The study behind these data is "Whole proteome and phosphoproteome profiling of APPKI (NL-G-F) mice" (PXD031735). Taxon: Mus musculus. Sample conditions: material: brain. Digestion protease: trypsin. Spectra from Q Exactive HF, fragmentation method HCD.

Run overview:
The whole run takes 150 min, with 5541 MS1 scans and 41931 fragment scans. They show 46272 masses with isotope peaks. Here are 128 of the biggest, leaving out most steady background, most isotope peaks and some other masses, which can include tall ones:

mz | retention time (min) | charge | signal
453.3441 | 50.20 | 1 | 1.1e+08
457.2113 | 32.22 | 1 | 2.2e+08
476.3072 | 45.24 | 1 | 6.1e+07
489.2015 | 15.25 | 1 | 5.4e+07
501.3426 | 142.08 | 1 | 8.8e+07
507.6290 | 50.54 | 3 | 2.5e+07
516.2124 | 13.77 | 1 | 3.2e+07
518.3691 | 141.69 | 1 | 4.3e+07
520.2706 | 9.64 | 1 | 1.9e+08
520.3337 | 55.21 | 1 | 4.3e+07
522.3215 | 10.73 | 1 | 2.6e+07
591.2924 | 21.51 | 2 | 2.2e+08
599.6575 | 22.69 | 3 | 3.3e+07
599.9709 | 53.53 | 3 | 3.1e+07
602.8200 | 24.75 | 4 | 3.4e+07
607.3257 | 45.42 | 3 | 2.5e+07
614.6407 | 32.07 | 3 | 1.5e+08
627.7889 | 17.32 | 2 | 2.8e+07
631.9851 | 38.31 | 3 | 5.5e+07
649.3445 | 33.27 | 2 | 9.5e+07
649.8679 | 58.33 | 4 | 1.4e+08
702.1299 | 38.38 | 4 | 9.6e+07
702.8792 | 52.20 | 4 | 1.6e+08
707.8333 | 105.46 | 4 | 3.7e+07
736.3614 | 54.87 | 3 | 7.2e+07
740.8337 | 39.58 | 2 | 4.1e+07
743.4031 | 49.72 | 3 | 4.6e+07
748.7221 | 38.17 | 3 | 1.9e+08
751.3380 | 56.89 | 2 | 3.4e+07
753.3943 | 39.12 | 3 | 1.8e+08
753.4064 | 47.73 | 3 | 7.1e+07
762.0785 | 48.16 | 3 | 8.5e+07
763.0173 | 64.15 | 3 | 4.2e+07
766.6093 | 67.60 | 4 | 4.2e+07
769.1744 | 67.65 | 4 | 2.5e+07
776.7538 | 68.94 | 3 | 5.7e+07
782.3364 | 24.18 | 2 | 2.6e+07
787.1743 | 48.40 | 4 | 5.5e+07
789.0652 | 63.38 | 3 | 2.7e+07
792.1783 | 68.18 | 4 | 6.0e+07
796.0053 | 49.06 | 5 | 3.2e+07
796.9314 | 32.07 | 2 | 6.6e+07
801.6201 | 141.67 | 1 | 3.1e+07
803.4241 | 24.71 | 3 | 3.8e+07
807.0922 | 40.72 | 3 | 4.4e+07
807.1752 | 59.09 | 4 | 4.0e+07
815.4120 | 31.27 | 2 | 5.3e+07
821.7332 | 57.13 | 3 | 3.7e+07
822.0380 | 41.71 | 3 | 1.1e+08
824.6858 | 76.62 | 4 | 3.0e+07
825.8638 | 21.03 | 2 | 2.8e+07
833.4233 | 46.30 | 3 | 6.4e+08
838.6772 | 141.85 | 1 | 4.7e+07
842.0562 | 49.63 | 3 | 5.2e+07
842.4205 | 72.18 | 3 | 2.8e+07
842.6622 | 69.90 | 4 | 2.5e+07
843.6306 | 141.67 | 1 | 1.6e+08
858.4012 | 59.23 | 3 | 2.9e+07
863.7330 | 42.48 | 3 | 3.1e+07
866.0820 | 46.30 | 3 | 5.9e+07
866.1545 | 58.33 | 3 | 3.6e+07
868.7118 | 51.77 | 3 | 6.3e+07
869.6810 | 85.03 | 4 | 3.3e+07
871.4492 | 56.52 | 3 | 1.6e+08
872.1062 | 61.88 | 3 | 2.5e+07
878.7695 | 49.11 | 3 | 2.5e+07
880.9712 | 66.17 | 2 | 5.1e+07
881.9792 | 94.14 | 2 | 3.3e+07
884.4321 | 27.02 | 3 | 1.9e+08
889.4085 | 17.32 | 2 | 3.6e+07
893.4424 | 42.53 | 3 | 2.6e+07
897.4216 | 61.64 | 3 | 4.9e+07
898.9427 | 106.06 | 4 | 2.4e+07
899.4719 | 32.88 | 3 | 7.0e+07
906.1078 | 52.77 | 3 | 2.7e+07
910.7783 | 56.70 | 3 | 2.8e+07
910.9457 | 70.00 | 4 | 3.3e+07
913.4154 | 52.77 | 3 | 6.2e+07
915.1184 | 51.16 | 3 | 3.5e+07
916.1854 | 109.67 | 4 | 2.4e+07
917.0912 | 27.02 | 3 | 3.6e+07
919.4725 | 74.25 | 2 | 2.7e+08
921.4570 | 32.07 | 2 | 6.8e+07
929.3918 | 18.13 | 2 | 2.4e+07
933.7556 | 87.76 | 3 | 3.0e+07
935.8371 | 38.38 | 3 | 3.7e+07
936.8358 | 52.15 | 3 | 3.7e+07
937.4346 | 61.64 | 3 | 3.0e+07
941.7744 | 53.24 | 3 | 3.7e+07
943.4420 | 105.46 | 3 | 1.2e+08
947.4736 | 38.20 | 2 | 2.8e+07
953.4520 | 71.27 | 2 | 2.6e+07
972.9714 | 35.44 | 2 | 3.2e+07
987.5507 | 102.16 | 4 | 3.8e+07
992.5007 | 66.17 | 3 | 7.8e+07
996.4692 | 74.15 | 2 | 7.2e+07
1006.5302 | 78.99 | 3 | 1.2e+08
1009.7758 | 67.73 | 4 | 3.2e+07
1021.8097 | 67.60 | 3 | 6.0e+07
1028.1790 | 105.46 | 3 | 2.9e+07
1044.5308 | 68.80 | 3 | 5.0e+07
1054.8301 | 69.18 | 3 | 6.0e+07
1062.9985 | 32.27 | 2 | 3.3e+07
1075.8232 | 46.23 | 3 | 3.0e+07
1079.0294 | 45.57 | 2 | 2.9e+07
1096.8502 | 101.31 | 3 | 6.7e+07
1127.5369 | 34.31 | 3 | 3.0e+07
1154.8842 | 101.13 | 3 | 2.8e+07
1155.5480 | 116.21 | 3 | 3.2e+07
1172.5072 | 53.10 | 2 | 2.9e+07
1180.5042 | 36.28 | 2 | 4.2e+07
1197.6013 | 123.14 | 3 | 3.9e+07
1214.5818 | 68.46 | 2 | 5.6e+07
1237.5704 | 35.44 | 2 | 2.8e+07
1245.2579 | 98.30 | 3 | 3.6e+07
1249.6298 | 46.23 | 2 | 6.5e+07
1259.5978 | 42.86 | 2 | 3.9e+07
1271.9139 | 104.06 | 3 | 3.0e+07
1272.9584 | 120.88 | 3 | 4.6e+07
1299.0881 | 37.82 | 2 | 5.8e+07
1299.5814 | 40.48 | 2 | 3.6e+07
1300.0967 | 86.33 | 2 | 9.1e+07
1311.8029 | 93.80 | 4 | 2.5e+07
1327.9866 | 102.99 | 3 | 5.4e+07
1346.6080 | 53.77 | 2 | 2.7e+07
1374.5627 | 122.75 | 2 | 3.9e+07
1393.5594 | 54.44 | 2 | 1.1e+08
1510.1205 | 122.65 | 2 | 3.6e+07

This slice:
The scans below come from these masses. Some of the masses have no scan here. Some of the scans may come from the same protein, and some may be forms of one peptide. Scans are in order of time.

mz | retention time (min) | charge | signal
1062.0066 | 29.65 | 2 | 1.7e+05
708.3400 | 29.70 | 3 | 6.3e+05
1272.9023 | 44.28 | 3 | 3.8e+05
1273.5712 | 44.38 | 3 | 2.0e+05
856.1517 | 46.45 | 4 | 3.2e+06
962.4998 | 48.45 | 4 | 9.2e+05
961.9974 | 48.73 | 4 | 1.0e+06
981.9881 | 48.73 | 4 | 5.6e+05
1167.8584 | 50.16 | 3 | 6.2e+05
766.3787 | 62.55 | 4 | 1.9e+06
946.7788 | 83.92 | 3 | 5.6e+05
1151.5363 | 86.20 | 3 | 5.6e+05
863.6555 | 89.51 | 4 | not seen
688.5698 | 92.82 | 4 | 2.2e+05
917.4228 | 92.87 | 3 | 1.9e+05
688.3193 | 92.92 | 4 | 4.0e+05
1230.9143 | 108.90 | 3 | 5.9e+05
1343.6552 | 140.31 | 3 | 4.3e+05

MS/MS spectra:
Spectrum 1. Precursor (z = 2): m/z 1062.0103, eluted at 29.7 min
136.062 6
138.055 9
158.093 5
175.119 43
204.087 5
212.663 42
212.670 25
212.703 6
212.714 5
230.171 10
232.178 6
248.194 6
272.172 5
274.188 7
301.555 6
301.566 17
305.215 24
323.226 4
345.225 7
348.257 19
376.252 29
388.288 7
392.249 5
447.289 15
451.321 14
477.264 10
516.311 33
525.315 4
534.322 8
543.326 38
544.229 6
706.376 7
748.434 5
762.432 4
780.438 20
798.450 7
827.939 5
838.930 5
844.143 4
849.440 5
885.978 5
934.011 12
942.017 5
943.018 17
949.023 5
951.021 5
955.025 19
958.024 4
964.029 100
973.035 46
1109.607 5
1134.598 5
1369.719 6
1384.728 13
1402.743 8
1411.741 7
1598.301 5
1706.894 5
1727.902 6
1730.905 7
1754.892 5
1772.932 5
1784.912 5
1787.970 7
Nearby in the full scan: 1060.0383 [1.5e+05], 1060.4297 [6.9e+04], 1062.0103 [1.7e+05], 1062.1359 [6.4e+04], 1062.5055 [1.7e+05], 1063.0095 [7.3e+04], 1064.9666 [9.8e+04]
Ion assignments: 175.119 = y1 +R, 274.188 = y2 +V, 345.225 = y3 +A, 543.326 = y5 +PT, 376.252 = b1 +(tmtpro)-A, 447.289 = b2 +A, 158.093 = y1-17, 525.315 = y5-18, 780.438 = y8-98, 1411.741 = y13-98, 706.376 = y13-98^2+, 516.311 = b3-98, 348.257 = a1, 305.215 = whole tag
Putative IDs: {"(tmtpro)-AAS(ph)PYSQRPAS(ph)PTAVR": "probable, 85%", "(tmtpro)-AAS(ph)PYS(ph)QRPASPTAVR": "outside chance, 5%"}
These differ only in where the modification sits.
Source protein: Plakophilin-4 (Pkp4, Q68FH0)

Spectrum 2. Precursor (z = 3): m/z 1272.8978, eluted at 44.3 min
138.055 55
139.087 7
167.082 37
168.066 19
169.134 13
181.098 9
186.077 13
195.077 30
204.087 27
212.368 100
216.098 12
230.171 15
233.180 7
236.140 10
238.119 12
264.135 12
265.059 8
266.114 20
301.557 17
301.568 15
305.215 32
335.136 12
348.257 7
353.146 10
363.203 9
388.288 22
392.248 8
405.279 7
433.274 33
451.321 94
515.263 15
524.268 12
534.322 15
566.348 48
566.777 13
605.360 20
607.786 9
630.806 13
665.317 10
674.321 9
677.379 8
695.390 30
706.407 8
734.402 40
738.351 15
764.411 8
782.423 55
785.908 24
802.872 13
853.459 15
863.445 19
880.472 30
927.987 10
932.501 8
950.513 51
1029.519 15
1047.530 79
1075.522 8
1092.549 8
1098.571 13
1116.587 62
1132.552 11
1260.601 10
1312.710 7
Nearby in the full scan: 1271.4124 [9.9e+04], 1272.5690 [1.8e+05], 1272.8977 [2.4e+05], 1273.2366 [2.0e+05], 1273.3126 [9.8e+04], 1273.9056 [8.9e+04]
Ion assignments: 451.321 = y1 +K(tmtpro), 566.348 = y2 +D, 695.390 = y3 +E, 782.423 = y4 +S, 853.459 = y5 +A, 950.513 = y6 +P, 607.786 = y8^2+ +PS(ph), 433.274 = b1 +(tmtpro)-Q, 534.322 = b2 +T, 605.360 = b3 +A, 734.402 = b4 +E, 863.445 = b5 +E, 677.379 = y3-18, 764.411 = y4-18, 932.501 = y6-18, 1116.587 = y8-98, 1312.710 = y10-98, 1075.522 = b7-64, 1132.552 = b8-64, 1260.601 = b9-64, 405.279 = a1, 706.407 = a4, 305.215 = whole tag
Putative IDs: {"(tmtpro)-QTAEEM(ox)EGQSQEADGVNTT(ph)PVPS(ph)PASEDK(tmtpro)": "uncertain, 55%", "(tmtpro)-QTAEEM(ox)EGQS(ph)QEADGVNTTPVPS(ph)PASEDK(tmtpro)": "outside chance, 25%", "(tmtpro)-QTAEEM(ox)EGQSQEADGVNT(ph)TPVPS(ph)PASEDK(tmtpro)": "outside chance, 10%"}
These differ only in where the modification sits.
Source protein: MACRO domain containing 2 (Macrod2, Q6DFY7)

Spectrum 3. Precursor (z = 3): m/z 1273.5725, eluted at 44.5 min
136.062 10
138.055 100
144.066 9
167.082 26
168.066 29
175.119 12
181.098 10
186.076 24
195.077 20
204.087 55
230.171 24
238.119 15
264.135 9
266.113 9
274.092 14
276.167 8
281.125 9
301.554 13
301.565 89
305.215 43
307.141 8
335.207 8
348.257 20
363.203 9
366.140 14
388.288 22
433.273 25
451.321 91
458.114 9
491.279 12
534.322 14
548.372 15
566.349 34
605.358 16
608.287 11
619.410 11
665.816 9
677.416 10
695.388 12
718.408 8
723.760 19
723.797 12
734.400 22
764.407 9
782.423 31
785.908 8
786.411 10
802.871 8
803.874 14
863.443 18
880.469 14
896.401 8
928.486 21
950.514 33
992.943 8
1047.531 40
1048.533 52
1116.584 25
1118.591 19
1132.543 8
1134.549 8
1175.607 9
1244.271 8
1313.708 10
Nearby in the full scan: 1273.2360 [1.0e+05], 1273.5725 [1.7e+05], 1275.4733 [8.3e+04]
Ion assignments: 451.321 = y1 +K(tmtpro), 566.349 = y2 +D, 695.388 = y3 +E, 782.423 = y4 +S, 950.514 = y6 +PA, 433.273 = b1 +(tmtpro)-Q, 534.322 = b2 +T, 605.358 = b3 +A, 734.400 = b4 +E, 863.443 = b5 +E, 764.407 = y4-18, 1116.584 = y8-98, 1132.543 = b8-64, 305.215 = whole tag
Putative IDs: {"(tmtpro)-QTAEEM(ox)EGQSQEADGVNTT(ph)PVPS(ph)PASEDK(tmtpro) at M+2": "uncertain, 50%", "(tmtpro)-QTAEEM(ox)EGQS(ph)QEADGVNTTPVPS(ph)PASEDK(tmtpro) at M+2": "outside chance, 20%", "(tmtpro)-QTAEEM(ox)EGQSQEADGVNT(ph)TPVPS(ph)PASEDK(tmtpro) at M+2": "outside chance, 15%"}
These differ only in where the modification sits.
Source protein: MACRO domain containing 2 (Macrod2, Q6DFY7)

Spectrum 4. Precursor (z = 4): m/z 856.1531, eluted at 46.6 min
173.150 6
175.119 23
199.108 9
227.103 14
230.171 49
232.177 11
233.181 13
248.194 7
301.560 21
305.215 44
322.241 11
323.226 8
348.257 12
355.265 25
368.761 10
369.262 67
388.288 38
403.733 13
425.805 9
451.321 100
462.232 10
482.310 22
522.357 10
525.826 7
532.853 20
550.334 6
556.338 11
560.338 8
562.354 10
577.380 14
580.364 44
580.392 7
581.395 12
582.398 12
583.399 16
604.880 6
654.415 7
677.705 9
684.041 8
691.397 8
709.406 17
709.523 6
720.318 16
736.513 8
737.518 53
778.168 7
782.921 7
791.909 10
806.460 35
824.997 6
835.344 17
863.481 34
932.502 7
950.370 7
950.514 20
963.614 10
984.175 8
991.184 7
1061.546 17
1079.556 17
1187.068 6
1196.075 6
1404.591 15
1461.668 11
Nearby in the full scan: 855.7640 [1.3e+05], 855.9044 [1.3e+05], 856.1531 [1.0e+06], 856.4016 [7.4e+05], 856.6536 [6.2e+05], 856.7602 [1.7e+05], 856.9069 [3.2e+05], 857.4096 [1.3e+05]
Ion assignments: 451.321 = y1 +K(tmtpro), 580.364 = y2 +E, 709.406 = y3 +E, 806.460 = y4 +P, 403.733 = y4^2+, 863.481 = y5 +G, 950.514 = y6 +S, 1079.556 = y7 +E, 737.518 = b1 +(tmtpro)-K(tmtpro), 369.262 = b1^2+, 963.614 = b3 +PE, 482.310 = b3^2+, 525.826 = b4^2+ +S, 562.354 = y2-18, 691.397 = y3-18, 932.502 = y6-18, 1061.546 = y7-18, 560.338 = b5-98^2+, 709.523 = a1, 199.108 = int. PE-28, 227.103 = int. PE, 305.215 = whole tag
Putative IDs: {"(tmtpro)-K(tmtpro)PESS(ph)K(tmtpro)DS(ph)S(ph)EDESGPEEK(tmtpro)": "probable, 85%", "(tmtpro)-K(tmtpro)PES(ph)SK(tmtpro)DS(ph)S(ph)EDESGPEEK(tmtpro)": "outside chance, 5%"}
These differ only in where the modification sits.
Source protein: MACRO domain containing 2 (Macrod2, Q6DFY7)

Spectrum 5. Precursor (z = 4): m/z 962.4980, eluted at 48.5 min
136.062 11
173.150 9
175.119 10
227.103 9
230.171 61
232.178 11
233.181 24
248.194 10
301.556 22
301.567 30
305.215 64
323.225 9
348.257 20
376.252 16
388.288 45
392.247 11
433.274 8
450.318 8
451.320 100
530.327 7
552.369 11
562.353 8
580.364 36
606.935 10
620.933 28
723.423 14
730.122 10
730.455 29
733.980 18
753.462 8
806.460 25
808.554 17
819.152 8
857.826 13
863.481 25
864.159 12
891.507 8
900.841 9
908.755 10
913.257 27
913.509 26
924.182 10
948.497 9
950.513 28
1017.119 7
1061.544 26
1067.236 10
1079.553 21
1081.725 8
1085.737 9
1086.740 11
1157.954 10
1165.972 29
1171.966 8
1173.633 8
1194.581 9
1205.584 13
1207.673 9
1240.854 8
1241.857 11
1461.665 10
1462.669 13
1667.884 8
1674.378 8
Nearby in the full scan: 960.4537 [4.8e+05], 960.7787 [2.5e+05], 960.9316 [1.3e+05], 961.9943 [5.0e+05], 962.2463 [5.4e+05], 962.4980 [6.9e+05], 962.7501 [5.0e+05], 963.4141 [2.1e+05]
Ion assignments: 451.320 = y1 +K(tmtpro), 580.364 = y2 +E, 806.460 = y4 +PE, 863.481 = y5 +G, 950.513 = y6 +S, 1079.553 = y7 +E, 1194.581 = y8 +D, 376.252 = b1 +(tmtpro)-A, 808.554 = b2 +K(tmtpro), 1240.854 = b3 +K(tmtpro), 620.933 = b3^2+, 733.980 = b5^2+ +PE, 730.122 = b9^3+, 562.353 = y2-18, 1061.544 = y7-18, 348.257 = a1, 948.497 = int. PESSK(tmtpro)D, 305.215 = whole tag, 730.455 = b9^3+ M+1, 1241.857 = b3 M+1
Putative IDs: {"(tmtpro)-AK(tmtpro)K(tmtpro)PESSK(tmtpro)DS(ph)S(ph)EDESGPEEK(tmtpro) at M+2": "outside chance, 20%", "(tmtpro)-AK(tmtpro)K(tmtpro)PESS(ph)K(tmtpro)DS(ph)SEDESGPEEK(tmtpro) at M+2": "outside chance, 20%", "(tmtpro)-AK(tmtpro)K(tmtpro)PESS(ph)K(tmtpro)DSS(ph)EDESGPEEK(tmtpro) at M+2": "outside chance, 15%", "(tmtpro)-AK(tmtpro)K(tmtpro)PES(ph)S(ph)K(tmtpro)DSSEDESGPEEK(tmtpro) at M+2": "outside chance, 15%"}
These differ only in where the modification sits.
Source protein: MACRO domain containing 2 (Macrod2, Q6DFY7), if the peptide is right

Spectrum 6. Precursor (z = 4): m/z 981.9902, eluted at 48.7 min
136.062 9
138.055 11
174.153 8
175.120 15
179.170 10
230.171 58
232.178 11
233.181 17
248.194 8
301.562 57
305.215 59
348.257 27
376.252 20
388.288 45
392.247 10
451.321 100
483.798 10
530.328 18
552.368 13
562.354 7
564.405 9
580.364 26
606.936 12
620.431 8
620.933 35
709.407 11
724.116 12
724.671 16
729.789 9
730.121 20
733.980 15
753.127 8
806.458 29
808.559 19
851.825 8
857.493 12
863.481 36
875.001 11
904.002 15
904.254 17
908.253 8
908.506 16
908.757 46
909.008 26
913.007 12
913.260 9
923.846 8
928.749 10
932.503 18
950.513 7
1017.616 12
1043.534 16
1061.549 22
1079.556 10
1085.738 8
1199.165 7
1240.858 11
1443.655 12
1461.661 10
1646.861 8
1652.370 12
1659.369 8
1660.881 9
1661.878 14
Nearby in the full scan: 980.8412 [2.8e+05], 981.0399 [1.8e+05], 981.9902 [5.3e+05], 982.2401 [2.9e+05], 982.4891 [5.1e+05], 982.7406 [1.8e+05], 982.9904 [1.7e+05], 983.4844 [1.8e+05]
Ion assignments: 451.321 = y1 +K(tmtpro), 580.364 = y2 +E, 709.407 = y3 +E, 806.458 = y4 +P, 863.481 = y5 +G, 950.513 = y6 +S, 1079.556 = y7 +E, 376.252 = b1 +(tmtpro)-A, 808.559 = b2 +K(tmtpro), 1240.858 = b3 +K(tmtpro), 620.933 = b3^2+, 733.980 = b5^2+ +PE, 562.354 = y2-18, 932.503 = y6-18, 1061.549 = y7-18, 348.257 = a1, 305.215 = whole tag
Putative IDs: {"(tmtpro)-AK(tmtpro)K(tmtpro)PESS(ph)K(tmtpro)DS(ph)S(ph)EDESGPEEK(tmtpro)": "outside chance, 25%", "(tmtpro)-AK(tmtpro)K(tmtpro)PES(ph)SK(tmtpro)DS(ph)S(ph)EDESGPEEK(tmtpro)": "outside chance, 20%", "(tmtpro)-AK(tmtpro)K(tmtpro)PES(ph)S(ph)K(tmtpro)DS(ph)SEDESGPEEK(tmtpro)": "outside chance, 20%", "(tmtpro)-AK(tmtpro)K(tmtpro)PES(ph)S(ph)K(tmtpro)DSS(ph)EDESGPEEK(tmtpro)": "outside chance, 15%"}
These differ only in where the modification sits.
Source protein: MACRO domain containing 2 (Macrod2, Q6DFY7), if the peptide is right

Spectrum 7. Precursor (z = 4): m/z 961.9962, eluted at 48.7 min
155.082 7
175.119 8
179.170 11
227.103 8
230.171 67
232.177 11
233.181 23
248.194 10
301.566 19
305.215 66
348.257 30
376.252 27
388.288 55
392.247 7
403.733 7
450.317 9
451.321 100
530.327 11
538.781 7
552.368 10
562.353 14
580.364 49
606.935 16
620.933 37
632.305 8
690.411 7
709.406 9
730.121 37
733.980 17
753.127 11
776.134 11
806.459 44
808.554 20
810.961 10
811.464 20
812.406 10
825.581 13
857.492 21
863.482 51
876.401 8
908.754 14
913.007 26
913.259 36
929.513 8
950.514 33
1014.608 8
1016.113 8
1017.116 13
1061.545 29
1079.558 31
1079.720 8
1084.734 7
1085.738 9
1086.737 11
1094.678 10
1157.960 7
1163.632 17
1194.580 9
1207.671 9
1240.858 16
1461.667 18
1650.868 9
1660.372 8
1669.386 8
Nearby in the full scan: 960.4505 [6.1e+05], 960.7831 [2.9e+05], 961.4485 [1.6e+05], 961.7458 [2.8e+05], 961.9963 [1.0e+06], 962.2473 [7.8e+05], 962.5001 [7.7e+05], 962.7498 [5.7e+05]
Relative to scan 4, this peptide measures about 423.37 Da heavier. The peaks in common include scan 4's y1, y2, y3, y4, y4^2+, y5, y6 and y7.
Ion assignments: 451.321 = y1 +K(tmtpro), 580.364 = y2 +E, 709.406 = y3 +E, 806.459 = y4 +P, 403.733 = y4^2+, 863.482 = y5 +G, 950.514 = y6 +S, 1079.558 = y7 +E, 1194.580 = y8 +D, 376.252 = b1 +(tmtpro)-A, 808.554 = b2 +K(tmtpro), 1240.858 = b3 +K(tmtpro), 620.933 = b3^2+, 733.980 = b5^2+ +PE, 1094.678 = b9^2+, 730.121 = b9^3+, 562.353 = y2-18, 1061.545 = y7-18, 348.257 = a1, 155.082 = int. GP, 227.103 = int. PE, 305.215 = whole tag
Putative IDs: {"(tmtpro)-AK(tmtpro)K(tmtpro)PESSK(tmtpro)DS(ph)S(ph)EDESGPEEK(tmtpro)": "uncertain, 60%", "(tmtpro)-AK(tmtpro)K(tmtpro)PESS(ph)K(tmtpro)DS(ph)SEDESGPEEK(tmtpro)": "outside chance, 10%", "(tmtpro)-AK(tmtpro)K(tmtpro)PESS(ph)K(tmtpro)DSS(ph)EDESGPEEK(tmtpro)": "outside chance, 10%", "(tmtpro)-AK(tmtpro)K(tmtpro)PES(ph)SK(tmtpro)DS(ph)SEDESGPEEK(tmtpro)": "outside chance, 5%"}
These differ only in where the modification sits.
Source protein: MACRO domain containing 2 (Macrod2, Q6DFY7)

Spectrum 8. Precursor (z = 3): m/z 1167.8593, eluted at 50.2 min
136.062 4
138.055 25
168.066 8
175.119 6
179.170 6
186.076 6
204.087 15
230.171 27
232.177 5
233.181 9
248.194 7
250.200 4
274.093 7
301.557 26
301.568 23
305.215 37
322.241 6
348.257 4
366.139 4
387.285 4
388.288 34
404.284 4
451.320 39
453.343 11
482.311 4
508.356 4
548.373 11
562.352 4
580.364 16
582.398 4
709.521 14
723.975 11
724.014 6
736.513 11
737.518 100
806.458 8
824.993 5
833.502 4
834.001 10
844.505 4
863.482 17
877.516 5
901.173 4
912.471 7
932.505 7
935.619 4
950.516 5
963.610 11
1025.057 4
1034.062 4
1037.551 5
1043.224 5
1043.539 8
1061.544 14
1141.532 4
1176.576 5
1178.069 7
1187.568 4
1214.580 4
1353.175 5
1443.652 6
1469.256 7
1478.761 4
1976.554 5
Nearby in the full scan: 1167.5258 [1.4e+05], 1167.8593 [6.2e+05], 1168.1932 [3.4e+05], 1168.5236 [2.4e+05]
Ion assignments: 451.320 = y1 +K(tmtpro), 580.364 = y2 +E, 806.458 = y4 +PE, 863.482 = y5 +G, 737.518 = b1 +(tmtpro)-K(tmtpro), 963.610 = b3 +PE, 482.311 = b3^2+, 562.352 = y2-18, 932.505 = y6-98, 1061.544 = y7-98, 1176.576 = y8-98, 834.001 = b7-98^2+, 709.521 = a1, 935.619 = a3, 305.215 = whole tag
Putative IDs: {"(tmtpro)-K(tmtpro)PESS(ph)K(tmtpro)DS(ph)S(ph)EDES(ph)GPEEK(tmtpro)": "uncertain, 45%", "(tmtpro)-K(tmtpro)PES(ph)SK(tmtpro)DS(ph)S(ph)EDES(ph)GPEEK(tmtpro)": "uncertain, 40%"}
These differ only in where the modification sits.
Source protein: MACRO domain containing 2 (Macrod2, Q6DFY7)

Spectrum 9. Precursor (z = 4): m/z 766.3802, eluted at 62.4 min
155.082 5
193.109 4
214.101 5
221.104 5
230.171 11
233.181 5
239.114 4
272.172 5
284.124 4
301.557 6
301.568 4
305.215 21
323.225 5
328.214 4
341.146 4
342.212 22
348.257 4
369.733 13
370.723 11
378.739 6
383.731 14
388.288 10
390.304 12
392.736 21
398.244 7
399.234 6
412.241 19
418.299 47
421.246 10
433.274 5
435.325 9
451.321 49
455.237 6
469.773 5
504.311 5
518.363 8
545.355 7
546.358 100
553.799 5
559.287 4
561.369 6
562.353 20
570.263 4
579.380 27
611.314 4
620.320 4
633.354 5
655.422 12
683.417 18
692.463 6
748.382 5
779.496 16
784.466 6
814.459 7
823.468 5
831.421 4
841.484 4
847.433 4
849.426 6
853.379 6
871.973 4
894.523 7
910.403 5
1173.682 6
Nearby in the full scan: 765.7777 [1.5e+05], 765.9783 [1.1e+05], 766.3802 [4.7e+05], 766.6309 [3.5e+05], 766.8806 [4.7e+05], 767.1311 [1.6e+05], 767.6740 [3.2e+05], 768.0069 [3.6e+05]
Ion assignments: 451.321 = y1 +K(tmtpro), 579.380 = y2 +Q, 692.463 = y3 +I, 779.496 = y4 +S, 894.523 = y5 +D, 504.311 = y6^2+ +I, 418.299 = b1 +(tmtpro)-L, 546.358 = b2 +Q, 683.417 = b3 +H, 342.212 = b3^2+, 784.466 = b4 +T, 392.736 = b4^2+, 841.484 = b5 +G, 421.246 = b5^2+, 469.773 = b6^2+ +P, 620.320 = b9^2+ +ADD, 561.369 = y2-18, 562.353 = y2-17, 1173.682 = y8-98, 383.731 = b4-18^2+, 823.468 = b5-18, 412.241 = b5-18^2+, 553.799 = b8-18^2+, 611.314 = b9-18^2+, 847.433 = b14-98^2+, 390.304 = a1, 518.363 = a2, 655.422 = a3, 155.082 = int. GP, 221.104 = int. HT-18, 239.114 = int. HT, 284.124 = int. PAD, 341.146 = int. GPAD, 305.215 = whole tag
Putative IDs: {"(tmtpro)-LQHTGPADDGATRS(ph)PS(ph)IDSIQK(tmtpro)": "favoured, 80%", "(tmtpro)-LQHTGPADDGAT(ph)RSPS(ph)IDSIQK(tmtpro)": "outside chance, 10%", "(tmtpro)-LQHTGPADDGAT(ph)RS(ph)PSIDSIQK(tmtpro)": "outside chance, 5%"}
These differ only in where the modification sits.
Source protein: Plakophilin-4 (Pkp4, Q68FH0)

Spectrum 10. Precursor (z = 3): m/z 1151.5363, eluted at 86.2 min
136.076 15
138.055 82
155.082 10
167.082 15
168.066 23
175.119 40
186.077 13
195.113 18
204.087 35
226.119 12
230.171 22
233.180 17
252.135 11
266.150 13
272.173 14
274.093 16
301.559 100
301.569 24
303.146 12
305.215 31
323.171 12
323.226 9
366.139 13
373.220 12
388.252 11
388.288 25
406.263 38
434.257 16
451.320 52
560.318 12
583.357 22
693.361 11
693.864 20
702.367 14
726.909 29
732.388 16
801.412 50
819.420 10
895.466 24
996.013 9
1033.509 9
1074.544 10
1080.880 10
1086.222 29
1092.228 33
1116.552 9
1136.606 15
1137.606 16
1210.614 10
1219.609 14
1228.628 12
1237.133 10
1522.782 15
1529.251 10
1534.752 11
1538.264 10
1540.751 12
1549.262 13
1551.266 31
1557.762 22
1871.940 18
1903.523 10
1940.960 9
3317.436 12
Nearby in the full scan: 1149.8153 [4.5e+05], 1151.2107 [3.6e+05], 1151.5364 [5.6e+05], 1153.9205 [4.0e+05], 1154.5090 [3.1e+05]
Ion assignments: 175.119 = y1 +R, 895.466 = y8, 1136.606 = y10 +LQ, 1522.782 = y14, 406.263 = b1 +(tmtpro)-T, 732.388 = b3 +YY, 819.420 = b4 +S, 801.412 = b4-18, 136.076 = immonium Y, 305.215 = whole tag, 1137.606 = y10 M+1
Putative IDs: {"(tmtpro)-TYYSPVY(ph)RS(ph)PNHGTVELQGSQTALYR at M+1": "uncertain, 40%", "(tmtpro)-TYYS(ph)PVYRS(ph)PNHGTVELQGSQTALYR at M+1": "outside chance, 20%", "(tmtpro)-TYYSPVYRS(ph)PNHGT(ph)VELQGSQTALYR at M+1": "outside chance, 10%", "(tmtpro)-TYYS(ph)PVY(ph)RSPNHGTVELQGSQTALYR at M+1": "outside chance, 10%"}
These differ only in where the modification sits.
Source protein: Plakophilin-4 (Pkp4, Q68FH0)

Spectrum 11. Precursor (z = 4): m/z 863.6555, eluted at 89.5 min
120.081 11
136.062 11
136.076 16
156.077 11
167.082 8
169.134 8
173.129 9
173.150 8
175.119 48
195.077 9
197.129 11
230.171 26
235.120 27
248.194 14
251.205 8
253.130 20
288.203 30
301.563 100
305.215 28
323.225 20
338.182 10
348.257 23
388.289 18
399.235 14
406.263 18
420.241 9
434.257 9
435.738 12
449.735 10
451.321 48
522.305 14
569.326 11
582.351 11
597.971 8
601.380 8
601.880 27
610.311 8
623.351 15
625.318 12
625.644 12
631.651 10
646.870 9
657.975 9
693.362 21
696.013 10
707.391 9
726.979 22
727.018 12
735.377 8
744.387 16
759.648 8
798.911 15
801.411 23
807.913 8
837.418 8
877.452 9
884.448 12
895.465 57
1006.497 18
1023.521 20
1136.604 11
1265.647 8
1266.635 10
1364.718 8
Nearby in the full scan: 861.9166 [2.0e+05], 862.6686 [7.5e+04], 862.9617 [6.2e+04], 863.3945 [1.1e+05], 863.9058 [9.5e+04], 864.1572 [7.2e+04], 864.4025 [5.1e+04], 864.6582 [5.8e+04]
Ion assignments: 175.119 = y1 +R, 338.182 = y2 +Y, 522.305 = y4 +AL, 623.351 = y5 +T, 895.465 = y8 +GSQ, 1023.521 = y9 +Q, 1136.604 = y10 +L, 1265.647 = y11 +E, 1364.718 = y12 +V, 406.263 = b1 +(tmtpro)-T, 569.326 = b2 +Y, 877.452 = y8-18, 1006.497 = y9-17, 801.411 = b4-98, 136.076 = immonium Y, 305.215 = whole tag
Putative IDs: {"(tmtpro)-TYYS(ph)PVYRS(ph)PNHGTVELQGSQTALYR": "uncertain, 40%", "(tmtpro)-TYYS(ph)PVYRSPNHGT(ph)VELQGSQTALYR": "uncertain, 40%", "(tmtpro)-TYYS(ph)PVY(ph)RSPNHGTVELQGSQTALYR": "outside chance, 5%"}
These differ only in where the modification sits.
Source protein: Plakophilin-4 (Pkp4, Q68FH0)

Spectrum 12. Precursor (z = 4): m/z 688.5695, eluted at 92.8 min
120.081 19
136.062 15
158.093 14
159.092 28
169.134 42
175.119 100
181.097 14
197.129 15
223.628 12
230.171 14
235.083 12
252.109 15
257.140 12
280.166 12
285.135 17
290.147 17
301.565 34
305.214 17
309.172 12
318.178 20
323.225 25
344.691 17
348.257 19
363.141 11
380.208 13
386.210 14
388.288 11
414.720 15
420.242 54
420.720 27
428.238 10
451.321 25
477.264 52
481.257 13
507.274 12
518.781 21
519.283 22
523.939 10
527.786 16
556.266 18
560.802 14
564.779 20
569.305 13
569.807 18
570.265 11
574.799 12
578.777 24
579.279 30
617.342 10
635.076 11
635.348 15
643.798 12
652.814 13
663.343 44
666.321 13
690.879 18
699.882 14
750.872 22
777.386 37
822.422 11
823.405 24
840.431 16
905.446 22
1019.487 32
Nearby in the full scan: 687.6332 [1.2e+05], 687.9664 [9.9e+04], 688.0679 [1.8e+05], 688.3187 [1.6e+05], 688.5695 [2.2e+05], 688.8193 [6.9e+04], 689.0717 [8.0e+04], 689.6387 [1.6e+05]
Ion assignments: 175.119 = y1 +R, 290.147 = y2 +D, 223.628 = y3^2+ +R, 344.691 = y5^2+ +LE, 420.242 = b1 +(tmtpro)-D, 477.264 = b2 +G, 663.343 = b3 +W, 777.386 = b4 +N, 905.446 = b5 +Q, 1019.487 = b6 +N, 578.777 = b7^2+ +H, 158.093 = y1-17, 428.238 = y3-18, 386.210 = y6-98^2+, 527.786 = y9-98^2+, 570.265 = b7-17^2+, 643.798 = b8-17^2+, 635.348 = a3, 169.134 = int. PV-28, 197.129 = int. PV, 252.109 = int. NH, 257.140 = int. HF-28, 285.135 = int. HF, 120.081 = immonium F, 159.092 = immonium W, 305.214 = whole tag, 579.279 = b7^2+ M+1
Putative IDs: {"(tmtpro)-DGWNQNHFIT(ph)PVST(ph)LERDR at M+2": "favoured, 75%", "(tmtpro)-DGWNQNHFIT(ph)PVS(ph)TLERDR at M+2": "outside chance, 15%"}
These differ only in where the modification sits.
Source protein: Plakophilin-4 (Pkp4, Q68FH0)

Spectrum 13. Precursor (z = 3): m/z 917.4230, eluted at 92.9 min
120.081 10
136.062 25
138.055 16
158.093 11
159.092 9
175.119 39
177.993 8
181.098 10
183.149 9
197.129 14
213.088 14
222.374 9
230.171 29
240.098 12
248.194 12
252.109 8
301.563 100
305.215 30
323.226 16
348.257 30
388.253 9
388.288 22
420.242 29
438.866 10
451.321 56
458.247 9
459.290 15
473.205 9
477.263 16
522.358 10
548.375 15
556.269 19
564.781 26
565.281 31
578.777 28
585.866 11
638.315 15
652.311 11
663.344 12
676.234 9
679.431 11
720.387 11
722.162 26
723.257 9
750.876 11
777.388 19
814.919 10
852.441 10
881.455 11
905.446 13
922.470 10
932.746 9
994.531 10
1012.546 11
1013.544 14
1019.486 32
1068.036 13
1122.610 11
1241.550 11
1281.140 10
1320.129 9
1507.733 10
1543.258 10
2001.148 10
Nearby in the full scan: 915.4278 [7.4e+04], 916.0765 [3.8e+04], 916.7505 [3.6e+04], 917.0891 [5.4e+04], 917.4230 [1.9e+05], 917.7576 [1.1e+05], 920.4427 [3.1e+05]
Ion assignments: 175.119 = y1 +R, 420.242 = b1 +(tmtpro)-D, 477.263 = b2 +G, 663.344 = b3 +W, 777.388 = b4 +N, 905.446 = b5 +Q, 1019.486 = b6 +N, 578.777 = b7^2+ +H, 652.311 = b8^2+ +F, 158.093 = y1-17, 120.081 = immonium F, 159.092 = immonium W, 305.215 = whole tag
Putative IDs: {"(tmtpro)-DGWNQNHFIT(ph)PVS(ph)TLERDR at M+1": "uncertain, 40%", "(tmtpro)-DGWNQNHFIT(ph)PVST(ph)LERDR at M+1": "outside chance, 25%", "(tmtpro)-DGWNQNHFITPVS(ph)T(ph)LERDR at M+1": "outside chance, 25%"}
These differ only in where the modification sits.
Source protein: Plakophilin-4 (Pkp4, Q68FH0)

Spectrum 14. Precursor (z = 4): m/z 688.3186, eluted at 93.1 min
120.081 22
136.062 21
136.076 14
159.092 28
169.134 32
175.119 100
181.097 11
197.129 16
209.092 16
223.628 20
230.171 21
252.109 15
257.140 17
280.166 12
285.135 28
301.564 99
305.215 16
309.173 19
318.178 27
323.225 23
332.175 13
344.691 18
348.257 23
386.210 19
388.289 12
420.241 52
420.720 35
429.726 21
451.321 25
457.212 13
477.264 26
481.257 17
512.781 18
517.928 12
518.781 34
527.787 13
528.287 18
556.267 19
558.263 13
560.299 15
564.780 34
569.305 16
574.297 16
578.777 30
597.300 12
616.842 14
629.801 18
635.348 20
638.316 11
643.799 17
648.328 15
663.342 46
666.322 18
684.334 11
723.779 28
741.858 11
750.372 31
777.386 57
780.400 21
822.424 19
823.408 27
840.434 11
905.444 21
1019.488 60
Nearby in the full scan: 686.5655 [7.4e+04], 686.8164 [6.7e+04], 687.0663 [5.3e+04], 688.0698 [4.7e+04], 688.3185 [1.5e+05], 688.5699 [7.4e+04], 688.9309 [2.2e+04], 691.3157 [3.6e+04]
Ion assignments: 175.119 = y1 +R, 223.628 = y3^2+ +RD, 344.691 = y5^2+ +LE, 420.241 = b1 +(tmtpro)-D, 477.264 = b2 +G, 663.342 = b3 +W, 777.386 = b4 +N, 905.444 = b5 +Q, 1019.488 = b6 +N, 578.777 = b7^2+ +H, 558.263 = y4-17, 386.210 = y6-98^2+, 429.726 = y7-98^2+, 527.787 = y9-98^2+, 643.799 = b8-17^2+, 750.372 = b10-98^2+, 635.348 = a3, 120.081 = immonium F, 159.092 = immonium W, 305.215 = whole tag, 528.287 = y9-98^2+ M+1
Putative IDs: {"(tmtpro)-DGWNQNHFIT(ph)PVST(ph)LERDR at M+1": "favoured, 80%", "(tmtpro)-DGWNQNHFIT(ph)PVS(ph)TLERDR at M+1": "outside chance, 15%"}
These differ only in where the modification sits.
Source protein: Plakophilin-4 (Pkp4, Q68FH0)

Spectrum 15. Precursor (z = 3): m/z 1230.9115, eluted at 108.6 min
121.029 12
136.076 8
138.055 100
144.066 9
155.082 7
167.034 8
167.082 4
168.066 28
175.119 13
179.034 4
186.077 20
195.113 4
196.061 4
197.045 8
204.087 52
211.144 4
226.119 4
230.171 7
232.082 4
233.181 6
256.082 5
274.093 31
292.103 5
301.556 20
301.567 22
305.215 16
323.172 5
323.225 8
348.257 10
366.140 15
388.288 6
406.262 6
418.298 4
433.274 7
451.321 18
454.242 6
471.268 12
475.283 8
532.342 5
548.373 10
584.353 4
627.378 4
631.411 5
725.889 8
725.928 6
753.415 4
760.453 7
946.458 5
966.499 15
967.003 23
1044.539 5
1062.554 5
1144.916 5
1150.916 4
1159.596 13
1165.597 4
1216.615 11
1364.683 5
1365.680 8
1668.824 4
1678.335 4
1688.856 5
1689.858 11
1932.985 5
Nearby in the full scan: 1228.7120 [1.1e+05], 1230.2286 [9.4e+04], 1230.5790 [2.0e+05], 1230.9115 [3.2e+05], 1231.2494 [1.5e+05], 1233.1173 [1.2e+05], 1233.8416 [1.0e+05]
Ion assignments: 175.119 = y1 +R, 471.268 = y4 +PAQ, 584.353 = y5 +L, 1364.683 = y13, 1688.856 = y16 +PLN, 966.499 = y18^2+ +SR, 406.262 = b1 +(tmtpro)-T, 454.242 = y4-17, 475.283 = b2-98, 136.076 = immonium Y, 305.215 = whole tag, 967.003 = y18^2+ M+1, 1365.680 = y13 M+1, 1689.858 = y16 M+1
Putative IDs: {"(tmtpro)-TS(ph)LGSGFGS(ph)PSVTDSRPLNPSAYSSSTLPAQR at M+2": "outside chance, 25%", "(tmtpro)-TS(ph)LGS(ph)GFGSPSVTDSRPLN(deam)PSAYSSSTLPAQR at M+1": "outside chance, 20%", "(tmtpro)-TSLGS(ph)GFGS(ph)PSVTDSRPLNPSAYSSSTLPAQR at M+2": "outside chance, 10%", "(tmtpro)-TS(ph)LGS(ph)GFGSPSVTDSRPLNPSAYSSSTLPAQR at M+2": "outside chance, 10%"}
Source protein: Plakophilin-4 (Pkp4, Q68FH0), if the peptide is right

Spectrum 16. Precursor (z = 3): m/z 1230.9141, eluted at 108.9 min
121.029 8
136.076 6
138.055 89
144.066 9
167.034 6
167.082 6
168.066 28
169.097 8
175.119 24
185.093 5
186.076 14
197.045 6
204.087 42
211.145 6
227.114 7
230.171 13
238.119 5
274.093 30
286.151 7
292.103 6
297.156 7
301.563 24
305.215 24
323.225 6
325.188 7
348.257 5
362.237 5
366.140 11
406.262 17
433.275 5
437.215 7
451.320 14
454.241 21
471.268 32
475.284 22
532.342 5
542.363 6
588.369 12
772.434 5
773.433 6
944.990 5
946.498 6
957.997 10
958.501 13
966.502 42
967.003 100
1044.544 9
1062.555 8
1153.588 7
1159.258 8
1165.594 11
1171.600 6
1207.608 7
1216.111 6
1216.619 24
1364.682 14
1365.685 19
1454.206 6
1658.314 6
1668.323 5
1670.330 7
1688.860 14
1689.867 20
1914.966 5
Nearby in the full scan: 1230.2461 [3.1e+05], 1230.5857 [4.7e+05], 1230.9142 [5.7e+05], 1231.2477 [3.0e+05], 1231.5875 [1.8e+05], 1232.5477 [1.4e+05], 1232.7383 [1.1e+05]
Ion assignments: 175.119 = y1 +R, 471.268 = y4 +PAQ, 772.434 = y7 +STL, 946.498 = y9 +SS, 1364.682 = y13, 1688.860 = y16 +PLN, 966.502 = y18^2+ +SR, 1216.111 = y23^2+, 406.262 = b1 +(tmtpro)-T, 286.151 = y2-17, 454.241 = y4-17, 1914.966 = y18-17, 957.997 = y18-17^2+, 1207.608 = y23-17^2+, 475.284 = b2-98, 588.369 = b3-98, 297.156 = int. PAQ, 325.188 = int. PLN, 136.076 = immonium Y, 305.215 = whole tag, 773.433 = y7 M+1, 958.501 = y18-17^2+ M+1, 967.003 = y18^2+ M+1, 1216.619 = y23^2+ M+1, 1365.685 = y13 M+1, 1689.867 = y16 M+1
Putative IDs: {"(tmtpro)-TS(ph)LGSGFGS(ph)PSVTDSRPLNPSAYSSSTLPAQR at M+2": "uncertain, 55%", "(tmtpro)-TS(ph)LGS(ph)GFGSPSVTDSRPLNPSAYSSSTLPAQR at M+2": "outside chance, 15%", "(tmtpro)-TSLGS(ph)GFGS(ph)PSVTDSRPLNPSAYSSSTLPAQR at M+2": "outside chance, 10%"}
These differ only in where the modification sits.
Source protein: Plakophilin-4 (Pkp4, Q68FH0)

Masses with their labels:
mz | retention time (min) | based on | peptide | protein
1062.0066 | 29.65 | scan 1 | (tmtpro)-AAS(ph)PYSQRPAS(ph)PTAVR (site uncertain) | Pkp4
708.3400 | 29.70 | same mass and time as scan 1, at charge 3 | (tmtpro)-AAS(ph)PYSQRPAS(ph)PTAVR (site uncertain) | Pkp4
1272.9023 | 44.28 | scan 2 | (tmtpro)-QTAEEM(ox)EGQSQEADGVNTT(ph)PVPS(ph)PASEDK(tmtpro) (site uncertain) | Macrod2
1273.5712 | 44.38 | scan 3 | (tmtpro)-QTAEEM(ox)EGQSQEADGVNTT(ph)PVPS(ph)PASEDK(tmtpro) at M+2 (site uncertain) | Macrod2
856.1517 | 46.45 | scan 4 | (tmtpro)-K(tmtpro)PESS(ph)K(tmtpro)DS(ph)S(ph)EDESGPEEK(tmtpro) (site uncertain) | Macrod2
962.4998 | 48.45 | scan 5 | (tmtpro)-AK(tmtpro)K(tmtpro)PESSK(tmtpro)DS(ph)S(ph)EDESGPEEK(tmtpro) at M+2 (only a guess) | Macrod2, if the peptide is right
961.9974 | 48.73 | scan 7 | (tmtpro)-AK(tmtpro)K(tmtpro)PESSK(tmtpro)DS(ph)S(ph)EDESGPEEK(tmtpro) (site uncertain) | Macrod2
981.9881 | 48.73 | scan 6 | (tmtpro)-AK(tmtpro)K(tmtpro)PESS(ph)K(tmtpro)DS(ph)S(ph)EDESGPEEK(tmtpro) (only a guess) | Macrod2, if the peptide is right
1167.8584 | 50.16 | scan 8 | (tmtpro)-K(tmtpro)PESS(ph)K(tmtpro)DS(ph)S(ph)EDES(ph)GPEEK(tmtpro) (site uncertain) | Macrod2
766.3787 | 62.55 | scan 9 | (tmtpro)-LQHTGPADDGATRS(ph)PS(ph)IDSIQK(tmtpro) (site uncertain) | Pkp4
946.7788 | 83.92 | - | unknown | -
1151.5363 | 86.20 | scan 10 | (tmtpro)-TYYSPVY(ph)RS(ph)PNHGTVELQGSQTALYR at M+1 (site uncertain) | Pkp4
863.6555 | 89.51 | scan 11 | (tmtpro)-TYYS(ph)PVYRS(ph)PNHGTVELQGSQTALYR (site uncertain) | Pkp4
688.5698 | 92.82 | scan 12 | (tmtpro)-DGWNQNHFIT(ph)PVST(ph)LERDR at M+2 (site uncertain) | Pkp4
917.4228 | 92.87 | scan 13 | (tmtpro)-DGWNQNHFIT(ph)PVS(ph)TLERDR at M+1 (site uncertain) | Pkp4
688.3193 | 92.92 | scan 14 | (tmtpro)-DGWNQNHFIT(ph)PVST(ph)LERDR at M+1 (site uncertain) | Pkp4
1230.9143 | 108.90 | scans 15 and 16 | (tmtpro)-TS(ph)LGSGFGS(ph)PSVTDSRPLNPSAYSSSTLPAQR at M+2 (site uncertain) | Pkp4
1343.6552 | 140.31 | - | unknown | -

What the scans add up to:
- Scans 1, 9, 10, 11, 12, 13, 14 and 16: 5 peptides of Plakophilin-4 (Pkp4, Q68FH0). These scans cover residues 238-285, 418-443, 496-517 and 1003-1021 of its 1190 residues. Scan 15 may belong here too.
- Scans 2, 3, 4, 7 and 8: 3 peptides of MACRO domain containing 2 (Macrod2, Q6DFY7). These scans cover residues 39-87 of its 225 residues. Scans 5 and 6 may belong here too.